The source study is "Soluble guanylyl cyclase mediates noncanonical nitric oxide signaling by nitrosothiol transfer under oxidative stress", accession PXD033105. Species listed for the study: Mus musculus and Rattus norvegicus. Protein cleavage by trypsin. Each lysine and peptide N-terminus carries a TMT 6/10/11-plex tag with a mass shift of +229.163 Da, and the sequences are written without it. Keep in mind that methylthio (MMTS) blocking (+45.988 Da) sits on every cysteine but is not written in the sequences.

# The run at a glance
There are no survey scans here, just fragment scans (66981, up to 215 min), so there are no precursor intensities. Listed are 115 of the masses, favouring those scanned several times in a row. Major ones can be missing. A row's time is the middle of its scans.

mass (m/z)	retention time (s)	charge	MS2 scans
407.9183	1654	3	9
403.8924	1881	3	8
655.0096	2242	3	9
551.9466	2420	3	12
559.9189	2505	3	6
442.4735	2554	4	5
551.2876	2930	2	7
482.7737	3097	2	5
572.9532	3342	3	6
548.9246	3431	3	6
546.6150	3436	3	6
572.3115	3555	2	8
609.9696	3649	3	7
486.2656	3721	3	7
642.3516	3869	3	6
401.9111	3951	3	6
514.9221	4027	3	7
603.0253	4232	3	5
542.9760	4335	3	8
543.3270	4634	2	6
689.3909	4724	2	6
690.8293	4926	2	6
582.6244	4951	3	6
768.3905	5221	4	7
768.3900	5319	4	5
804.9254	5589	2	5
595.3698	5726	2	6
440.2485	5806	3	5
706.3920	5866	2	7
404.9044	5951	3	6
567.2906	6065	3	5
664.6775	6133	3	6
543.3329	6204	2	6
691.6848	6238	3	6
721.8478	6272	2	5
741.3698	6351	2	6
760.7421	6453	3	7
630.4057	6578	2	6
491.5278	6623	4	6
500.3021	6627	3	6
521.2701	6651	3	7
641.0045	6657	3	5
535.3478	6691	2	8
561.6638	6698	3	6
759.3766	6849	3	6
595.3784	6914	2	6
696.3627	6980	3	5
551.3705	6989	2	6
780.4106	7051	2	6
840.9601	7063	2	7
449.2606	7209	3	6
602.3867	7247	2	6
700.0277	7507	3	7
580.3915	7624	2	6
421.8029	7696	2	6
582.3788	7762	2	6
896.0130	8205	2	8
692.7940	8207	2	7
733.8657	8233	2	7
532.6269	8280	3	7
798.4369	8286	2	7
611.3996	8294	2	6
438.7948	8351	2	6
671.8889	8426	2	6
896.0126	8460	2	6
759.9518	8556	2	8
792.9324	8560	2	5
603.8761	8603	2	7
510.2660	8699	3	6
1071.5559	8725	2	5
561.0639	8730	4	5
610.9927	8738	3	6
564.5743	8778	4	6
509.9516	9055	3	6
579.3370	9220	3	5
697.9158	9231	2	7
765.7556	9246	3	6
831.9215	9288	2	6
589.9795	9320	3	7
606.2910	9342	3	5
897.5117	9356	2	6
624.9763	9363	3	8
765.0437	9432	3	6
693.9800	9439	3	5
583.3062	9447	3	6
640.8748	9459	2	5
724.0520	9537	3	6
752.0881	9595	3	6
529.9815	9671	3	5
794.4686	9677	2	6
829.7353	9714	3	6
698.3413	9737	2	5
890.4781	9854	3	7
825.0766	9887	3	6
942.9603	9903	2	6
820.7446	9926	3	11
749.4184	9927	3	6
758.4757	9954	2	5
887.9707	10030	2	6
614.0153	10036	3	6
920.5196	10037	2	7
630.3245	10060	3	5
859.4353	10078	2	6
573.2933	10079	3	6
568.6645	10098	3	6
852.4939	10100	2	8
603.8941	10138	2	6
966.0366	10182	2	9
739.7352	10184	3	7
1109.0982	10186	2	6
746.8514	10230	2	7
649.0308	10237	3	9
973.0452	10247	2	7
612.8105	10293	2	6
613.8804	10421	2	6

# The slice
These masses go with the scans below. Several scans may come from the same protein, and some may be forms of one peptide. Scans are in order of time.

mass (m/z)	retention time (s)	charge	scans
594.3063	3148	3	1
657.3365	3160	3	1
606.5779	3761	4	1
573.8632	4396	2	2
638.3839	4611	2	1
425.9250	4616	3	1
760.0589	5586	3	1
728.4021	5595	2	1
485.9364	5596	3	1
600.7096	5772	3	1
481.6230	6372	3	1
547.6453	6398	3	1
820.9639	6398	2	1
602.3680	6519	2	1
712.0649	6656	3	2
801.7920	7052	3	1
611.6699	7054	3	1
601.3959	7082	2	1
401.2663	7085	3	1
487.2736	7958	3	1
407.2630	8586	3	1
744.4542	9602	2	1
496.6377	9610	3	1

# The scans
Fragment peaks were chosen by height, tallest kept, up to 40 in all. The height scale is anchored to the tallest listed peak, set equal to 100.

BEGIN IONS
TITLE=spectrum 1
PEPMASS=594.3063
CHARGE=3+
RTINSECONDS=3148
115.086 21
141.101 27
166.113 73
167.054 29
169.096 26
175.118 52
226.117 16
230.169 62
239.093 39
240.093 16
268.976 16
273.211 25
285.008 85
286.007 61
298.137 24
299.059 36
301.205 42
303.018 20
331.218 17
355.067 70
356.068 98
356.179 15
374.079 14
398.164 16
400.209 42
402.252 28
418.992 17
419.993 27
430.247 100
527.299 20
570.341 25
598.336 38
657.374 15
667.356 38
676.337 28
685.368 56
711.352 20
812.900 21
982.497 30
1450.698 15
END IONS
Plausible peptides: {"AEPASPAEAPQGDRR": "99%"}
Protein: Myb-binding protein 1A (Mybbp1a, O35821, Rattus norvegicus)
Ion assignments: 141.101 is internal PA-CO, 166.113 is y2++, 169.096 is internal PA, 175.118 is y1, 226.117 is internal PQ, 230.169 is whole tag, 273.211 is a1, 298.137 is internal EPA, 301.205 is b1, 331.218 is y2, 356.179 is y6-NH3++, 398.164 is internal PQGD, 400.209 is y7++, 402.252 is a2, 430.247 is b2, 527.299 is b3, 570.341 is a4, 598.336 is b4, 657.374 is a5, 667.356 is b5-H2O, 676.337 is y13++, 685.368 is b5, 711.352 is y6-NH3, 982.497 is b8, 1450.698 is b13

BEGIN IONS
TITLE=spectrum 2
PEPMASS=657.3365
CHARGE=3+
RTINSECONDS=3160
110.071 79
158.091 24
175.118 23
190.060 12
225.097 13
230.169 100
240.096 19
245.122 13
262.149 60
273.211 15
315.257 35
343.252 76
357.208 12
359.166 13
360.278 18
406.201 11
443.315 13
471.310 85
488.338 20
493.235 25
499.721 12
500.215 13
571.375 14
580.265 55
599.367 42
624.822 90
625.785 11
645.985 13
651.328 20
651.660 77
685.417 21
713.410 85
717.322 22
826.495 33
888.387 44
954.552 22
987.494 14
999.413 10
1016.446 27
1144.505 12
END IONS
Plausible peptides: {"LQQNLQQGNHSSGSSR": "99%"}
Protein: Myb-binding protein 1A (Mybbp1a, O35821, Rattus norvegicus)
Ion assignments: 110.071 is immonium H, 158.091 is y1-NH3, 175.118 is y1, 225.097 is internal HS, 230.169 is whole tag, 245.122 is y2-NH3, 262.149 is y2, 315.257 is a1, 343.252 is b1, 359.166 is y7++, 406.201 is y4, 443.315 is a2, 471.310 is b2, 493.235 is y5, 499.721 is y10-H2O++, 500.215 is y10-NH3++, 571.375 is a3, 580.265 is y6, 599.367 is b3, 651.328 is precursor-H2O+++, 651.660 is precursor-NH3+++, 685.417 is a4, 713.410 is b4, 717.322 is y7, 826.495 is b5, 888.387 is y9, 954.552 is b6, 999.413 is y10-NH3, 1016.446 is y10, 1144.505 is y11

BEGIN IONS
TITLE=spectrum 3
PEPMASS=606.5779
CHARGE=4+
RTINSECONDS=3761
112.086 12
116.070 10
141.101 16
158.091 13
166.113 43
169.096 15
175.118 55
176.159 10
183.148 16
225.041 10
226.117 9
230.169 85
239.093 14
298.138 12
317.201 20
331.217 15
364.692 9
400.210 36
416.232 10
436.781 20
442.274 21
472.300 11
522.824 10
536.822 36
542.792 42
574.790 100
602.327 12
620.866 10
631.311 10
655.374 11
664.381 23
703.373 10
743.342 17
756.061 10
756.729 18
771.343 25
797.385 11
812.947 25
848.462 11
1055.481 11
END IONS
Relative to scan 1, the neutral mass is about 642.39 Da heavier. The peaks in common include that scan's y1, y2, y2++ and y7++.
Plausible peptides: {"SPTKAEPASPAEAPQGDRR": "99%"}
Protein: Myb-binding protein 1A (Mybbp1a, O35821, Rattus norvegicus)
Ion assignments: 112.086 is immonium R-NH3, 141.101 is internal PA-CO, 158.091 is y1-NH3, 166.113 is y2++, 169.096 is internal PA, 175.118 is y1, 226.117 is internal PQ, 230.169 is whole tag, 298.138 is internal AEP, 317.201 is b1, 331.217 is y2, 364.692 is y6++, 400.210 is y7++, 436.781 is b4++, 472.300 is b5++, 536.822 is b6++, 602.327 is precursor-NH3++++, 620.866 is b8++, 655.374 is b9-H2O++, 664.381 is b9++, 812.947 is b12++, 848.462 is b13++

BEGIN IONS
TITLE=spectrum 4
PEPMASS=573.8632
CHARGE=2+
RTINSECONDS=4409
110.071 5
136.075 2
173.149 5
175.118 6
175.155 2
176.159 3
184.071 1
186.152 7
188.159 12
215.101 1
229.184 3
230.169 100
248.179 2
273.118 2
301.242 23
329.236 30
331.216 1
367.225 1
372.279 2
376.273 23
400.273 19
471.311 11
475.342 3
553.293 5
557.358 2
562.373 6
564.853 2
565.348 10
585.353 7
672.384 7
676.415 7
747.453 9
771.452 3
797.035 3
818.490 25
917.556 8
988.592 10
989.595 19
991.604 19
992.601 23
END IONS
Plausible peptides: {"VAANSVK": "99%"}
Protein: Myb-binding protein 1A (Mybbp1a, O35821, Rattus norvegicus)
Ion assignments: 230.169 is whole tag, 273.118 is internal ANS, 301.242 is a1, 329.236 is b1, 372.279 is a2, 376.273 is y1, 400.273 is b2, 471.311 is b3, 475.342 is y2, 557.358 is a4, 562.373 is y3, 564.853 is precursor-H2O++, 565.348 is precursor-NH3++, 585.353 is b4, 672.384 is b5, 676.415 is y4, 747.453 is y5, 771.452 is b6, 818.490 is y6

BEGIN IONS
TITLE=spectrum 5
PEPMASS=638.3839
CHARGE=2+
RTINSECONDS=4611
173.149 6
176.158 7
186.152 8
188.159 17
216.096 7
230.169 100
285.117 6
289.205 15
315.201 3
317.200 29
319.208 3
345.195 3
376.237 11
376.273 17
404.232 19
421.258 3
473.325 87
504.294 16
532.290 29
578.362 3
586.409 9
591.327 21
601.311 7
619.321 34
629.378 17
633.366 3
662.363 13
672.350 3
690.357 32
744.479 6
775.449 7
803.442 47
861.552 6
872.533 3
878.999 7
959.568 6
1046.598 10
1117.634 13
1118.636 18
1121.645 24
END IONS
Plausible peptides: {"SSQSALPK": "99%"}
Protein: Myb-binding protein 1A (Mybbp1a, O35821, Rattus norvegicus)
Ion assignments: 216.096 is internal SQ, 230.169 is whole tag, 289.205 is a1, 317.200 is b1, 376.237 is a2, 376.273 is y1, 404.232 is b2, 473.325 is y2, 504.294 is a3, 532.290 is b3, 586.409 is y3, 591.327 is a4, 601.311 is b4-H2O, 619.321 is b4, 629.378 is precursor-H2O++, 662.363 is a5, 672.350 is b5-H2O, 690.357 is b5, 744.479 is y5, 775.449 is a6, 803.442 is b6, 872.533 is y6, 959.568 is y7

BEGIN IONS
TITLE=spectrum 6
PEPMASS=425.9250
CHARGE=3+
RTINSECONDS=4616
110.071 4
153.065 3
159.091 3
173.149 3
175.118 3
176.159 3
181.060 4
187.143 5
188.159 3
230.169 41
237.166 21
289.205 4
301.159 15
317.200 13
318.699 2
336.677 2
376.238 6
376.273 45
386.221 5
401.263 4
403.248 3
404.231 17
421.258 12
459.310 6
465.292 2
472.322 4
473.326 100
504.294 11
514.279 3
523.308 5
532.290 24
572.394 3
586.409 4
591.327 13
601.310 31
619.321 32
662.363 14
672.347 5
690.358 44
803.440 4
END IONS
Same neutral mass as scan 5, at another charge and at about the same time. Recurring here: that scan's b2, b3, b4, b5, b6, y1, y2 and y3.
Plausible peptides: {"SSQSALPK": "99%"}
Protein: Myb-binding protein 1A (Mybbp1a, O35821, Rattus norvegicus)
Ion assignments: 230.169 is whole tag, 237.166 is y2++, 289.205 is a1, 317.200 is b1, 376.238 is a2, 376.273 is y1, 386.221 is b2-H2O, 404.231 is b2, 473.326 is y2, 504.294 is a3, 514.279 is b3-H2O, 532.290 is b3, 586.409 is y3, 591.327 is a4, 601.310 is b4-H2O, 619.321 is b4, 662.363 is a5, 672.347 is b5-H2O, 690.358 is b5, 803.440 is b6

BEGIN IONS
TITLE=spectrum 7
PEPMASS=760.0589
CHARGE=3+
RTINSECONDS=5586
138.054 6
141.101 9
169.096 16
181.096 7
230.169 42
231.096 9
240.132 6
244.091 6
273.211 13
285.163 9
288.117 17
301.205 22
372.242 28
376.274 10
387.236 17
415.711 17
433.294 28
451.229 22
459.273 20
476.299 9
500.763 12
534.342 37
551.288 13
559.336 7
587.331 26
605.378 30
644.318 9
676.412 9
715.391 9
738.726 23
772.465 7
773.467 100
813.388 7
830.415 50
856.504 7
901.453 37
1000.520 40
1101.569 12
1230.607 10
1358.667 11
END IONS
Plausible peptides: {"AASQQDAVTEGAM[+15.9949]PAATGK": "99%"}
Protein: Myb-binding protein 1A (Mybbp1a, O35821, Rattus norvegicus)
Ion assignments: 141.101 is internal PA-CO, 169.096 is internal PA, 230.169 is whole tag, 231.096 is internal TE, 240.132 is internal PAA, 244.091 is internal QD, 273.211 is a1, 288.117 is internal TEG, 301.205 is b1, 372.242 is b2, 376.274 is y1, 387.236 is y6++, 433.294 is y2, 459.273 is b3, 534.342 is y3, 559.336 is a4, 587.331 is b4, 605.378 is y4, 676.412 is y5, 715.391 is b5, 738.726 is precursor-CH4SO+++, 773.467 is y6, 813.388 is b6-NH3, 830.415 is b6, 856.504 is y7-CH4SO, 901.453 is b7, 1000.520 is b8, 1101.569 is b9, 1230.607 is b10, 1358.667 is b12

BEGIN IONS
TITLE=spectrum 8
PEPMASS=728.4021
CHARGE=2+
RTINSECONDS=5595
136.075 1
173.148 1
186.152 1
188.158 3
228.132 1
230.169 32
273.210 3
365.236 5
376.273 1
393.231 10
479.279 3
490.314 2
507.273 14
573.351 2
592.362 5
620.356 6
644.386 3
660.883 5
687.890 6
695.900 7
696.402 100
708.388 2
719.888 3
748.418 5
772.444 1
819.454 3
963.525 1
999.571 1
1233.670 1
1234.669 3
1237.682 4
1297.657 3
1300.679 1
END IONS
Plausible peptides: {"YNLQAM[+15.9949]NK": "99%"}
Protein: Myb-binding protein 1A (Mybbp1a, O35821, Rattus norvegicus)
Ion assignments: 136.075 is immonium Y, 230.169 is whole tag, 365.236 is a1, 376.273 is y1, 393.231 is b1, 479.279 is a2, 490.314 is y2, 507.273 is b2, 573.351 is y3-CH4SO, 592.362 is a3, 620.356 is b3, 644.386 is y4-CH4SO, 696.402 is precursor-CH4SO++, 708.388 is y4, 719.888 is precursor-NH3++, 748.418 is b4, 772.444 is y5-CH4SO, 819.454 is b5, 999.571 is y7-CH4SO

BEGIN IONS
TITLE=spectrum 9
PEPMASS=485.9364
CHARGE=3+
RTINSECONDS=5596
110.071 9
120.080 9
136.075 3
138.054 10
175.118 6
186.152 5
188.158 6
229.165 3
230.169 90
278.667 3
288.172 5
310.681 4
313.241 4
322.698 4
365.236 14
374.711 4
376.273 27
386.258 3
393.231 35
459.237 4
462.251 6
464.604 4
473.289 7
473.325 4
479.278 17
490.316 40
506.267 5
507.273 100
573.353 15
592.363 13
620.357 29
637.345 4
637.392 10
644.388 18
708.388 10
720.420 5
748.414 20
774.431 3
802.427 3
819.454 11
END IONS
The same neutral mass as scan 8, at another charge and at about the same time. Shared peaks include that scan's b1, b2, b3, b4, b5, y1, y2 and y4.
Plausible peptides: {"YNLQAM[+15.9949]NK": "99%"}
Protein: Myb-binding protein 1A (Mybbp1a, O35821, Rattus norvegicus)
Ion assignments: 136.075 is immonium Y, 230.169 is whole tag, 365.236 is a1, 376.273 is y1, 393.231 is b1, 464.604 is precursor-CH4SO+++, 473.289 is y2-NH3, 479.278 is a2, 490.316 is y2, 507.273 is b2, 573.353 is y3-CH4SO, 592.363 is a3, 620.357 is b3, 637.345 is y3, 644.388 is y4-CH4SO, 708.388 is y4, 720.420 is a4, 748.414 is b4, 802.427 is b5-NH3, 819.454 is b5

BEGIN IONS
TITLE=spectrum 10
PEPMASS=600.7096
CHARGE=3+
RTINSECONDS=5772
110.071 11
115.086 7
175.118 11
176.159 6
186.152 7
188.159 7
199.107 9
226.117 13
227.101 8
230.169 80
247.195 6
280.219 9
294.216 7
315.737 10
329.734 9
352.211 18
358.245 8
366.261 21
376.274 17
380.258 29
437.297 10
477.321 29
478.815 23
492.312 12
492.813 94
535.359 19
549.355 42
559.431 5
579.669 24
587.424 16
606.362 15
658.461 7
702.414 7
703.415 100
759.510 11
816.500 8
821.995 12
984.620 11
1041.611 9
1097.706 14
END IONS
Plausible peptides: {"KATPQIPETK": "99%"}
Protein: Myb-binding protein 1A (Mybbp1a, O35821, Rattus norvegicus)
Ion assignments: 199.107 is internal TP, 226.117 is internal PQ, 227.101 is internal PE, 230.169 is whole tag, 294.216 is b1++, 329.734 is b2++, 352.211 is y4++, 376.274 is y1, 380.258 is b3++, 477.321 is y2, 492.813 is b5++, 549.355 is b6++, 559.431 is a1, 587.424 is b1, 606.362 is y3, 658.461 is b2, 703.415 is y4, 759.510 is b3, 816.500 is y5, 984.620 is b5, 1041.611 is y7, 1097.706 is b6

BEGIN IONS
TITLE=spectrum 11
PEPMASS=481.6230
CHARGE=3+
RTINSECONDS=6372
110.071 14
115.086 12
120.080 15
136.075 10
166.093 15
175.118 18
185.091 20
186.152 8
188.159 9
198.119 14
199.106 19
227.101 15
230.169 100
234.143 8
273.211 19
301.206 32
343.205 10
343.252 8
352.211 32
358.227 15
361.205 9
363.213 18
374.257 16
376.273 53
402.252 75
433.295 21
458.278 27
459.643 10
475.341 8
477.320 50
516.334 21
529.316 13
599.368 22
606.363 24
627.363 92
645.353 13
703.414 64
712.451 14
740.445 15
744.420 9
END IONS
Relative to scan 10, the neutral mass is about 357.26 Da lighter. Recurring here: scan 10's y1, y2, y3, y4 and y4++. Moved by the same mass: that scan's b2 to 301.206 (b1 here), b3 to 402.252 (b2 here), b5 to 627.363 (b4 here), b6 to 740.445 (b5 here).
Plausible peptides: {"ATPQIPETK": "99%"}
Protein: Myb-binding protein 1A (Mybbp1a, O35821, Rattus norvegicus)
Ion assignments: 199.106 is internal TP, 227.101 is internal PE, 230.169 is whole tag, 273.211 is a1, 301.206 is b1, 343.205 is y4-H2O++, 352.211 is y4++, 374.257 is a2, 376.273 is y1, 402.252 is b2, 477.320 is y2, 599.368 is a4, 606.363 is y3, 627.363 is b4, 703.414 is y4, 712.451 is a5, 740.445 is b5

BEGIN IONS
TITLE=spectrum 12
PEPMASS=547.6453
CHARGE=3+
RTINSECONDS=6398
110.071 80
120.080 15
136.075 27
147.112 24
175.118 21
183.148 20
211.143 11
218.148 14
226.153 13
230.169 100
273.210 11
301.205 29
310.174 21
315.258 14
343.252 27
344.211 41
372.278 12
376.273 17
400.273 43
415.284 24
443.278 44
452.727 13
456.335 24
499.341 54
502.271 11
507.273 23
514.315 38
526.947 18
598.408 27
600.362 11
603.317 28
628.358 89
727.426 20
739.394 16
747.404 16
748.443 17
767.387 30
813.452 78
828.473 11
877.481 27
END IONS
Plausible peptides: {"NVANVTPLTAQQR": "99%"}
Protein: Myb-binding protein 1A (Mybbp1a, O35821, Rattus norvegicus)
Ion assignments: 175.118 is y1, 230.169 is whole tag, 344.211 is b1, 415.284 is a2, 443.278 is b2, 502.271 is y4, 514.315 is b3, 600.362 is a4, 603.317 is y5, 628.358 is b4, 727.426 is b5, 813.452 is y7, 828.473 is b6

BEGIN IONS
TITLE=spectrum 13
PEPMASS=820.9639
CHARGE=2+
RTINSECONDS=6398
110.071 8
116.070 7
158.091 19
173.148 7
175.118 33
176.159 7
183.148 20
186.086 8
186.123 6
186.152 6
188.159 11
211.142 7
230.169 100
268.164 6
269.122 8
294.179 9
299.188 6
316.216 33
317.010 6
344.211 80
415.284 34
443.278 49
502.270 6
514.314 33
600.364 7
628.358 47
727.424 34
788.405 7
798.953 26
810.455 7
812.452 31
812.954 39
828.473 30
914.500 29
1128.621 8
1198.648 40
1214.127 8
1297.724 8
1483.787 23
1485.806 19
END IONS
Same neutral mass as scan 12, in a different charge state and at about the same time. Recurring here: scan 12's b1, b2, b3, b4, b5, b6, y1 and y4.
Plausible peptides: {"NVANVTPLTAQQR": "99%"}
Protein: Myb-binding protein 1A (Mybbp1a, O35821, Rattus norvegicus)
Ion assignments: 158.091 is y1-NH3, 175.118 is y1, 183.148 is internal PL-CO, 186.086 is internal AN, 211.142 is internal PL, 230.169 is whole tag, 316.216 is a1, 344.211 is b1, 415.284 is a2, 443.278 is b2, 502.270 is y4, 514.314 is b3, 600.364 is a4, 628.358 is b4, 727.424 is b5, 810.455 is b6-H2O, 812.452 is precursor-NH3++, 812.954 is precursor-NH3++ 13C, 828.473 is b6, 914.500 is y8, 1198.648 is y11, 1297.724 is y12

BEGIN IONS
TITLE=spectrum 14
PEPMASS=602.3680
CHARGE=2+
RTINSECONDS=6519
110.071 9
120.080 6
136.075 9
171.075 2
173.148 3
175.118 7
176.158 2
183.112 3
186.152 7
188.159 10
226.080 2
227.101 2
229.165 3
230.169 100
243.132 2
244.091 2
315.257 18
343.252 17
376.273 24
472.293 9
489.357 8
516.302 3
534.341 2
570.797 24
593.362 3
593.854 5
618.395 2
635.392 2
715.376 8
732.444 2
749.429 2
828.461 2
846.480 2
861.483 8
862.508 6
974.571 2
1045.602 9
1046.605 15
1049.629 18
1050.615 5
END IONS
Plausible peptides: {"LEGADIK": "80%"}
Protein: Myb-binding protein 1A (Mybbp1a, O35821, Rattus norvegicus), if the peptide is right
Ion assignments: 230.169 is whole tag, 244.091 is internal GAD, 315.257 is a1, 343.252 is b1, 376.273 is y1, 472.293 is b2, 489.357 is y2, 593.362 is precursor-H2O++, 593.854 is precursor-NH3++, 715.376 is b5, 732.444 is y5, 828.461 is b6, 861.483 is y6

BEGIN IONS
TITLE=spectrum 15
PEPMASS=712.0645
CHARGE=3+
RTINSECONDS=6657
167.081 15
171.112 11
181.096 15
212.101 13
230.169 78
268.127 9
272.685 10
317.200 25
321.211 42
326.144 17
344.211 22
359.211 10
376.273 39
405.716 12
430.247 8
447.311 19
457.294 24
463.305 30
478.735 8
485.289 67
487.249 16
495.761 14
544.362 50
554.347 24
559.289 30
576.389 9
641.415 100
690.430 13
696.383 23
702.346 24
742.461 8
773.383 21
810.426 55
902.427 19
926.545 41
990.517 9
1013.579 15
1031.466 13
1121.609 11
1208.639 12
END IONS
Plausible peptides: {"SPAPNNPTLSPSTPPAK": "99%"}
Protein: Myb-binding protein 1A (Mybbp1a, O35821, Rattus norvegicus)
Ion assignments: 212.101 is internal PN, 230.169 is whole tag, 272.685 is y3++, 317.200 is b1, 321.211 is y4++, 326.144 is internal PNN, 376.273 is y1, 447.311 is y2, 457.294 is a3, 485.289 is b3, 544.362 is y3, 641.415 is y4, 696.383 is b5, 742.461 is y5, 810.426 is b6, 926.545 is y7, 990.517 is b8-H2O, 1013.579 is y8, 1121.609 is b9, 1208.639 is b10

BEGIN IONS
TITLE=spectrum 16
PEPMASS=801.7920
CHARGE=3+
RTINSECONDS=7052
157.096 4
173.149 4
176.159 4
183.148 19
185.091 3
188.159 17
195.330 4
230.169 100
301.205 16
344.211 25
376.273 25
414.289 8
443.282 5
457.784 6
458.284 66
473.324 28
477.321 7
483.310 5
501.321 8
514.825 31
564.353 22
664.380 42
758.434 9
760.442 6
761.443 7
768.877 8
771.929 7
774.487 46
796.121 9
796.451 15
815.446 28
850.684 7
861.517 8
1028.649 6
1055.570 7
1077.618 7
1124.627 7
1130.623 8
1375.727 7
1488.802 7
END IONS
Plausible peptides: {"NVKDIPSDSQSPISTK": "99%"}
Protein: Myb-binding protein 1A (Mybbp1a, O35821, Rattus norvegicus)
Ion assignments: 157.096 is internal PS-CO, 185.091 is internal PS, 230.169 is whole tag, 344.211 is b1, 376.273 is y1, 443.282 is b2, 458.284 is b4++, 477.321 is y2, 514.825 is b5++, 564.353 is y3, 664.380 is b8++, 771.929 is b10++, 774.487 is y5, 796.121 is precursor-NH3+++, 796.451 is precursor-NH3+++ 13C, 815.446 is b11++, 861.517 is y6, 1028.649 is b5, 1375.727 is y11, 1488.802 is y12

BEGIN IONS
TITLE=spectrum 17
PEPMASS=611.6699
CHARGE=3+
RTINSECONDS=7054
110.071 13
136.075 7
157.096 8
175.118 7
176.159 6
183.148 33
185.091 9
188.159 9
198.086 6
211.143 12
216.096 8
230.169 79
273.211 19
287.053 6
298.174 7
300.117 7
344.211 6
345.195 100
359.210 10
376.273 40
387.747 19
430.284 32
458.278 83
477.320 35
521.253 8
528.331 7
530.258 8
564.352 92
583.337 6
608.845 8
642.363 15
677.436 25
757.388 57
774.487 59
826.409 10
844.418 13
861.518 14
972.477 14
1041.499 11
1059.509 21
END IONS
Against scan 16, this peptide measures about 570.37 Da lighter. Shared peaks include that scan's y1, y2, y3, y5 and y6. Shifted by that mass: scan 16's b5 to 458.278 (b2 here).
Plausible peptides: {"DIPSDSQSPISTK": "99%"}
Protein: Myb-binding protein 1A (Mybbp1a, O35821, Rattus norvegicus)
Ion assignments: 157.096 is internal PS-CO, 183.148 is internal IP-CO, 185.091 is internal PS, 198.086 is internal SQ-H2O, 211.143 is internal IP, 216.096 is internal SQ, 230.169 is whole tag, 298.174 is internal IPS, 300.117 is internal PSD, 345.195 is b1, 376.273 is y1, 387.747 is y5++, 430.284 is a2, 458.278 is b2, 477.320 is y2, 564.352 is y3, 642.363 is b4, 677.436 is y4, 757.388 is b5, 774.487 is y5, 826.409 is b6-H2O, 844.418 is b6, 861.518 is y6, 972.477 is b7, 1041.499 is b8-H2O, 1059.509 is b8

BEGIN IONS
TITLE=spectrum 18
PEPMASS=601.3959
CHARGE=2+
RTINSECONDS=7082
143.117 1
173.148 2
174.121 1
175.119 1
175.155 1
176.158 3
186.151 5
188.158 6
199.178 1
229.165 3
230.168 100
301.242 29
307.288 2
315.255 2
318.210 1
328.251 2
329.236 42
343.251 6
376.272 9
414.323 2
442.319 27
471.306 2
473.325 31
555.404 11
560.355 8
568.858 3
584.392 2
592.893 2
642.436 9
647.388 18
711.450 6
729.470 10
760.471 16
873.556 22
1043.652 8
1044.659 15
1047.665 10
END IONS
Plausible peptides: {"VILSSPK": "95%"}
Protein: Myb-binding protein 1A (Mybbp1a, O35821, Rattus norvegicus)
Ion assignments: 230.168 is whole tag, 301.242 is a1, 329.236 is b1, 376.272 is y1, 414.323 is a2, 442.319 is b2, 473.325 is y2, 555.404 is b3, 560.355 is y3, 642.436 is b4, 647.388 is y4, 711.450 is b5-H2O, 729.470 is b5, 760.471 is y5, 873.556 is y6

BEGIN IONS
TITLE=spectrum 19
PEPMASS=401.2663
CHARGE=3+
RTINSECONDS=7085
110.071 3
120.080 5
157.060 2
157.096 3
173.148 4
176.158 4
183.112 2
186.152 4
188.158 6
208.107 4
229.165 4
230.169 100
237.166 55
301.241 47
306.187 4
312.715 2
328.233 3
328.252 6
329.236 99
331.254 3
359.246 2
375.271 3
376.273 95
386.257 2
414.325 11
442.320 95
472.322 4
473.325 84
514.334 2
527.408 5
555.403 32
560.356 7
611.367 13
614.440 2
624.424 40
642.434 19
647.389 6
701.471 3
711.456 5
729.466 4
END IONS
The same neutral mass as scan 18, in a different charge state and at about the same time. The peaks in common include that scan's b2, b3, b4, b5, y1, y2, y3 and y4.
Plausible peptides: {"VILSSPK": "95%"}
Protein: Myb-binding protein 1A (Mybbp1a, O35821, Rattus norvegicus)
Ion assignments: 230.169 is whole tag, 237.166 is y2++, 301.241 is a1, 329.236 is b1, 359.246 is y1-NH3, 376.273 is y1, 414.325 is a2, 442.320 is b2, 473.325 is y2, 527.408 is a3, 555.403 is b3, 560.356 is y3, 614.440 is a4, 624.424 is b4-H2O, 642.434 is b4, 647.389 is y4, 701.471 is a5, 711.456 is b5-H2O, 729.466 is b5

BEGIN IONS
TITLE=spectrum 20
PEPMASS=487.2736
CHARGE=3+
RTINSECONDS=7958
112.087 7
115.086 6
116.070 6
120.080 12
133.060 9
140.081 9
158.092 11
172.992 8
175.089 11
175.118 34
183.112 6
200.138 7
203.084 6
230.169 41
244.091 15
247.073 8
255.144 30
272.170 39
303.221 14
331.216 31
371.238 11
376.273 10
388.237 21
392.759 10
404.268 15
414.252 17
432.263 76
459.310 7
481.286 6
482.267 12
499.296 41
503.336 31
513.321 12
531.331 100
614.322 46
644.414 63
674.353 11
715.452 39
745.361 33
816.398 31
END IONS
Plausible peptides: {"TTVLAMDQVPR": "99%"}
Protein: NAD(P) transhydrogenase, mitochondrial (Nnt, Q61941, Mus musculus)
Ion assignments: 112.087 is immonium R-NH3, 158.092 is y1-NH3, 175.089 is internal AM-CO, 175.118 is y1, 203.084 is internal AM, 230.169 is whole tag, 244.091 is internal DQ, 247.073 is internal MD, 255.144 is y2-NH3, 272.170 is y2, 303.221 is a1, 331.216 is b1, 371.238 is y3, 404.268 is a2, 414.252 is b2-H2O, 432.263 is b2, 481.286 is y4-H2O, 482.267 is y4-NH3, 499.296 is y4, 503.336 is a3, 513.321 is b3-H2O, 531.331 is b3, 614.322 is y5, 644.414 is b4, 715.452 is b5, 745.361 is y6, 816.398 is y7

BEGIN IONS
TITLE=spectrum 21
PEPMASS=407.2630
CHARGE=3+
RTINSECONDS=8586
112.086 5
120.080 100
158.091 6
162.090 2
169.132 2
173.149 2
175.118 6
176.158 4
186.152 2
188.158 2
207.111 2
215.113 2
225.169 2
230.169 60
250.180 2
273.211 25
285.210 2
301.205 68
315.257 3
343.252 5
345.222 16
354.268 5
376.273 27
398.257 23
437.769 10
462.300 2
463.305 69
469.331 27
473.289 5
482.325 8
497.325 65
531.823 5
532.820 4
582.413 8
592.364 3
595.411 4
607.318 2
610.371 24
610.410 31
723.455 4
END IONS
Plausible peptides: {"APVLFSK": "99%"}
Protein: NAD(P) transhydrogenase, mitochondrial (Nnt, Q61941, Mus musculus)
Ion assignments: 120.080 is immonium F, 230.169 is whole tag, 273.211 is a1, 301.205 is b1, 376.273 is y1, 398.257 is b2, 463.305 is y2, 469.331 is a3, 497.325 is b3, 582.413 is a4, 592.364 is y3-H2O, 610.371 is y3, 610.410 is b4, 723.455 is y4

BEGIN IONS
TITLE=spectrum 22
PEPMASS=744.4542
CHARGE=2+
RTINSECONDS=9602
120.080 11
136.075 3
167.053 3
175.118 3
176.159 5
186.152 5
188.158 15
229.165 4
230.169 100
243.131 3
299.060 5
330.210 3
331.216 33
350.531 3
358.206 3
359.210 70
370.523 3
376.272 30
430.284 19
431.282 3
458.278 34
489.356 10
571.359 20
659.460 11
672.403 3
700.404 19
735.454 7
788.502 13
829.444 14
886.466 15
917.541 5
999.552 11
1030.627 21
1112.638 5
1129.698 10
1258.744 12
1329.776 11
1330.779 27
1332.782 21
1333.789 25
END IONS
Plausible peptides: {"EVLEEGLLK": "99%"}
Protein: Myb-binding protein 1A (Mybbp1a, O35821, Rattus norvegicus)
Ion assignments: 230.169 is whole tag, 243.131 is internal LE, 331.216 is a1, 359.210 is b1, 376.272 is y1, 430.284 is a2, 458.278 is b2, 489.356 is y2, 571.359 is b3, 659.460 is y4, 672.403 is a4, 700.404 is b4, 735.454 is precursor-H2O++, 788.502 is y5, 829.444 is b5, 886.466 is b6, 917.541 is y6, 999.552 is b7, 1030.627 is y7, 1112.638 is b8, 1129.698 is y8

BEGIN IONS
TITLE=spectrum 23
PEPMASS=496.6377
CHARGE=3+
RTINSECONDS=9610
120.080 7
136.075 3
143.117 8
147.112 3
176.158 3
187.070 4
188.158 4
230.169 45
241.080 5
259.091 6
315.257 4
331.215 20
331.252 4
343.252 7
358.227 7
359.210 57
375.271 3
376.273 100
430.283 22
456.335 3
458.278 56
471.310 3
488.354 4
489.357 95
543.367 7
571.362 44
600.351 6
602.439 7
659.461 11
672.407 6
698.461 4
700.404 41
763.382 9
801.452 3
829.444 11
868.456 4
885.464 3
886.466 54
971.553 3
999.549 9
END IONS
Same neutral mass as scan 22, in a different charge state and at about the same time. Recurring here: that scan's b3, b4, b5, b6, b7, y1, y2 and y4.
Plausible peptides: {"EVLEEGLLK": "99%"}
Protein: Myb-binding protein 1A (Mybbp1a, O35821, Rattus norvegicus)
Ion assignments: 187.070 is internal EG, 230.169 is whole tag, 241.080 is internal EE-H2O, 259.091 is internal EE, 331.215 is a1, 359.210 is b1, 376.273 is y1, 430.283 is a2, 458.278 is b2, 489.357 is y2, 543.367 is a3, 571.362 is b3, 602.439 is y3, 659.461 is y4, 672.407 is a4, 700.404 is b4, 801.452 is a5, 829.444 is b5, 868.456 is b6-H2O, 886.466 is b6, 971.553 is a7, 999.549 is b7

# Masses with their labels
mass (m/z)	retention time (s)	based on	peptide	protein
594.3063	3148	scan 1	AEPASPAEAPQGDRR	Mybbp1a
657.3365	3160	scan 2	LQQNLQQGNHSSGSSR	Mybbp1a
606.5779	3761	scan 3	SPTKAEPASPAEAPQGDRR	Mybbp1a
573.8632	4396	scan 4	VAANSVK	Mybbp1a
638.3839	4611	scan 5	SSQSALPK	Mybbp1a
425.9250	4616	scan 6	SSQSALPK	Mybbp1a
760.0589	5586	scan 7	AASQQDAVTEGAM[+15.9949]PAATGK	Mybbp1a
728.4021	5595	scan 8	YNLQAM[+15.9949]NK	Mybbp1a
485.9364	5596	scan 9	YNLQAM[+15.9949]NK	Mybbp1a
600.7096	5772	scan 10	KATPQIPETK	Mybbp1a
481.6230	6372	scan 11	ATPQIPETK	Mybbp1a
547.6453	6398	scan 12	NVANVTPLTAQQR	Mybbp1a
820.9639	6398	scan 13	NVANVTPLTAQQR	Mybbp1a
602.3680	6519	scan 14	LEGADIK (uncertain)	Mybbp1a, if the peptide is right
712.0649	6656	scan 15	SPAPNNPTLSPSTPPAK	Mybbp1a
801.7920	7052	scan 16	NVKDIPSDSQSPISTK	Mybbp1a
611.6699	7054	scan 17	DIPSDSQSPISTK	Mybbp1a
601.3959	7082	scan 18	VILSSPK	Mybbp1a
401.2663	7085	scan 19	VILSSPK	Mybbp1a
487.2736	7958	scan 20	TTVLAMDQVPR	Nnt
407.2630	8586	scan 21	APVLFSK	Nnt
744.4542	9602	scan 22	EVLEEGLLK	Mybbp1a
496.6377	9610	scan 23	EVLEEGLLK	Mybbp1a

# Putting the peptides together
- Scans 1, 2, 3, 4, 5, 6, 7, 8, 9, 10, 11, 12, 13, 15, 16, 17, 18, 19, 22 and 23: 15 peptides of Myb-binding protein 1A (Mybbp1a, O35821, Rattus norvegicus). These scans cover residues 6-24, 117-124, 205-211, 251-257, 285-293, 487-496, 556-568, 1118-1133, 1156-1171, 1198-1216, 1246-1262 and 1305-1312 of its 1344 residues. Scan 14 may belong here too.
- Scans 20 and 21: 2 peptides of NAD(P) transhydrogenase, mitochondrial (Nnt, Q61941, Mus musculus). These scans cover residues 172-182 and 325-331 of its 1086 residues.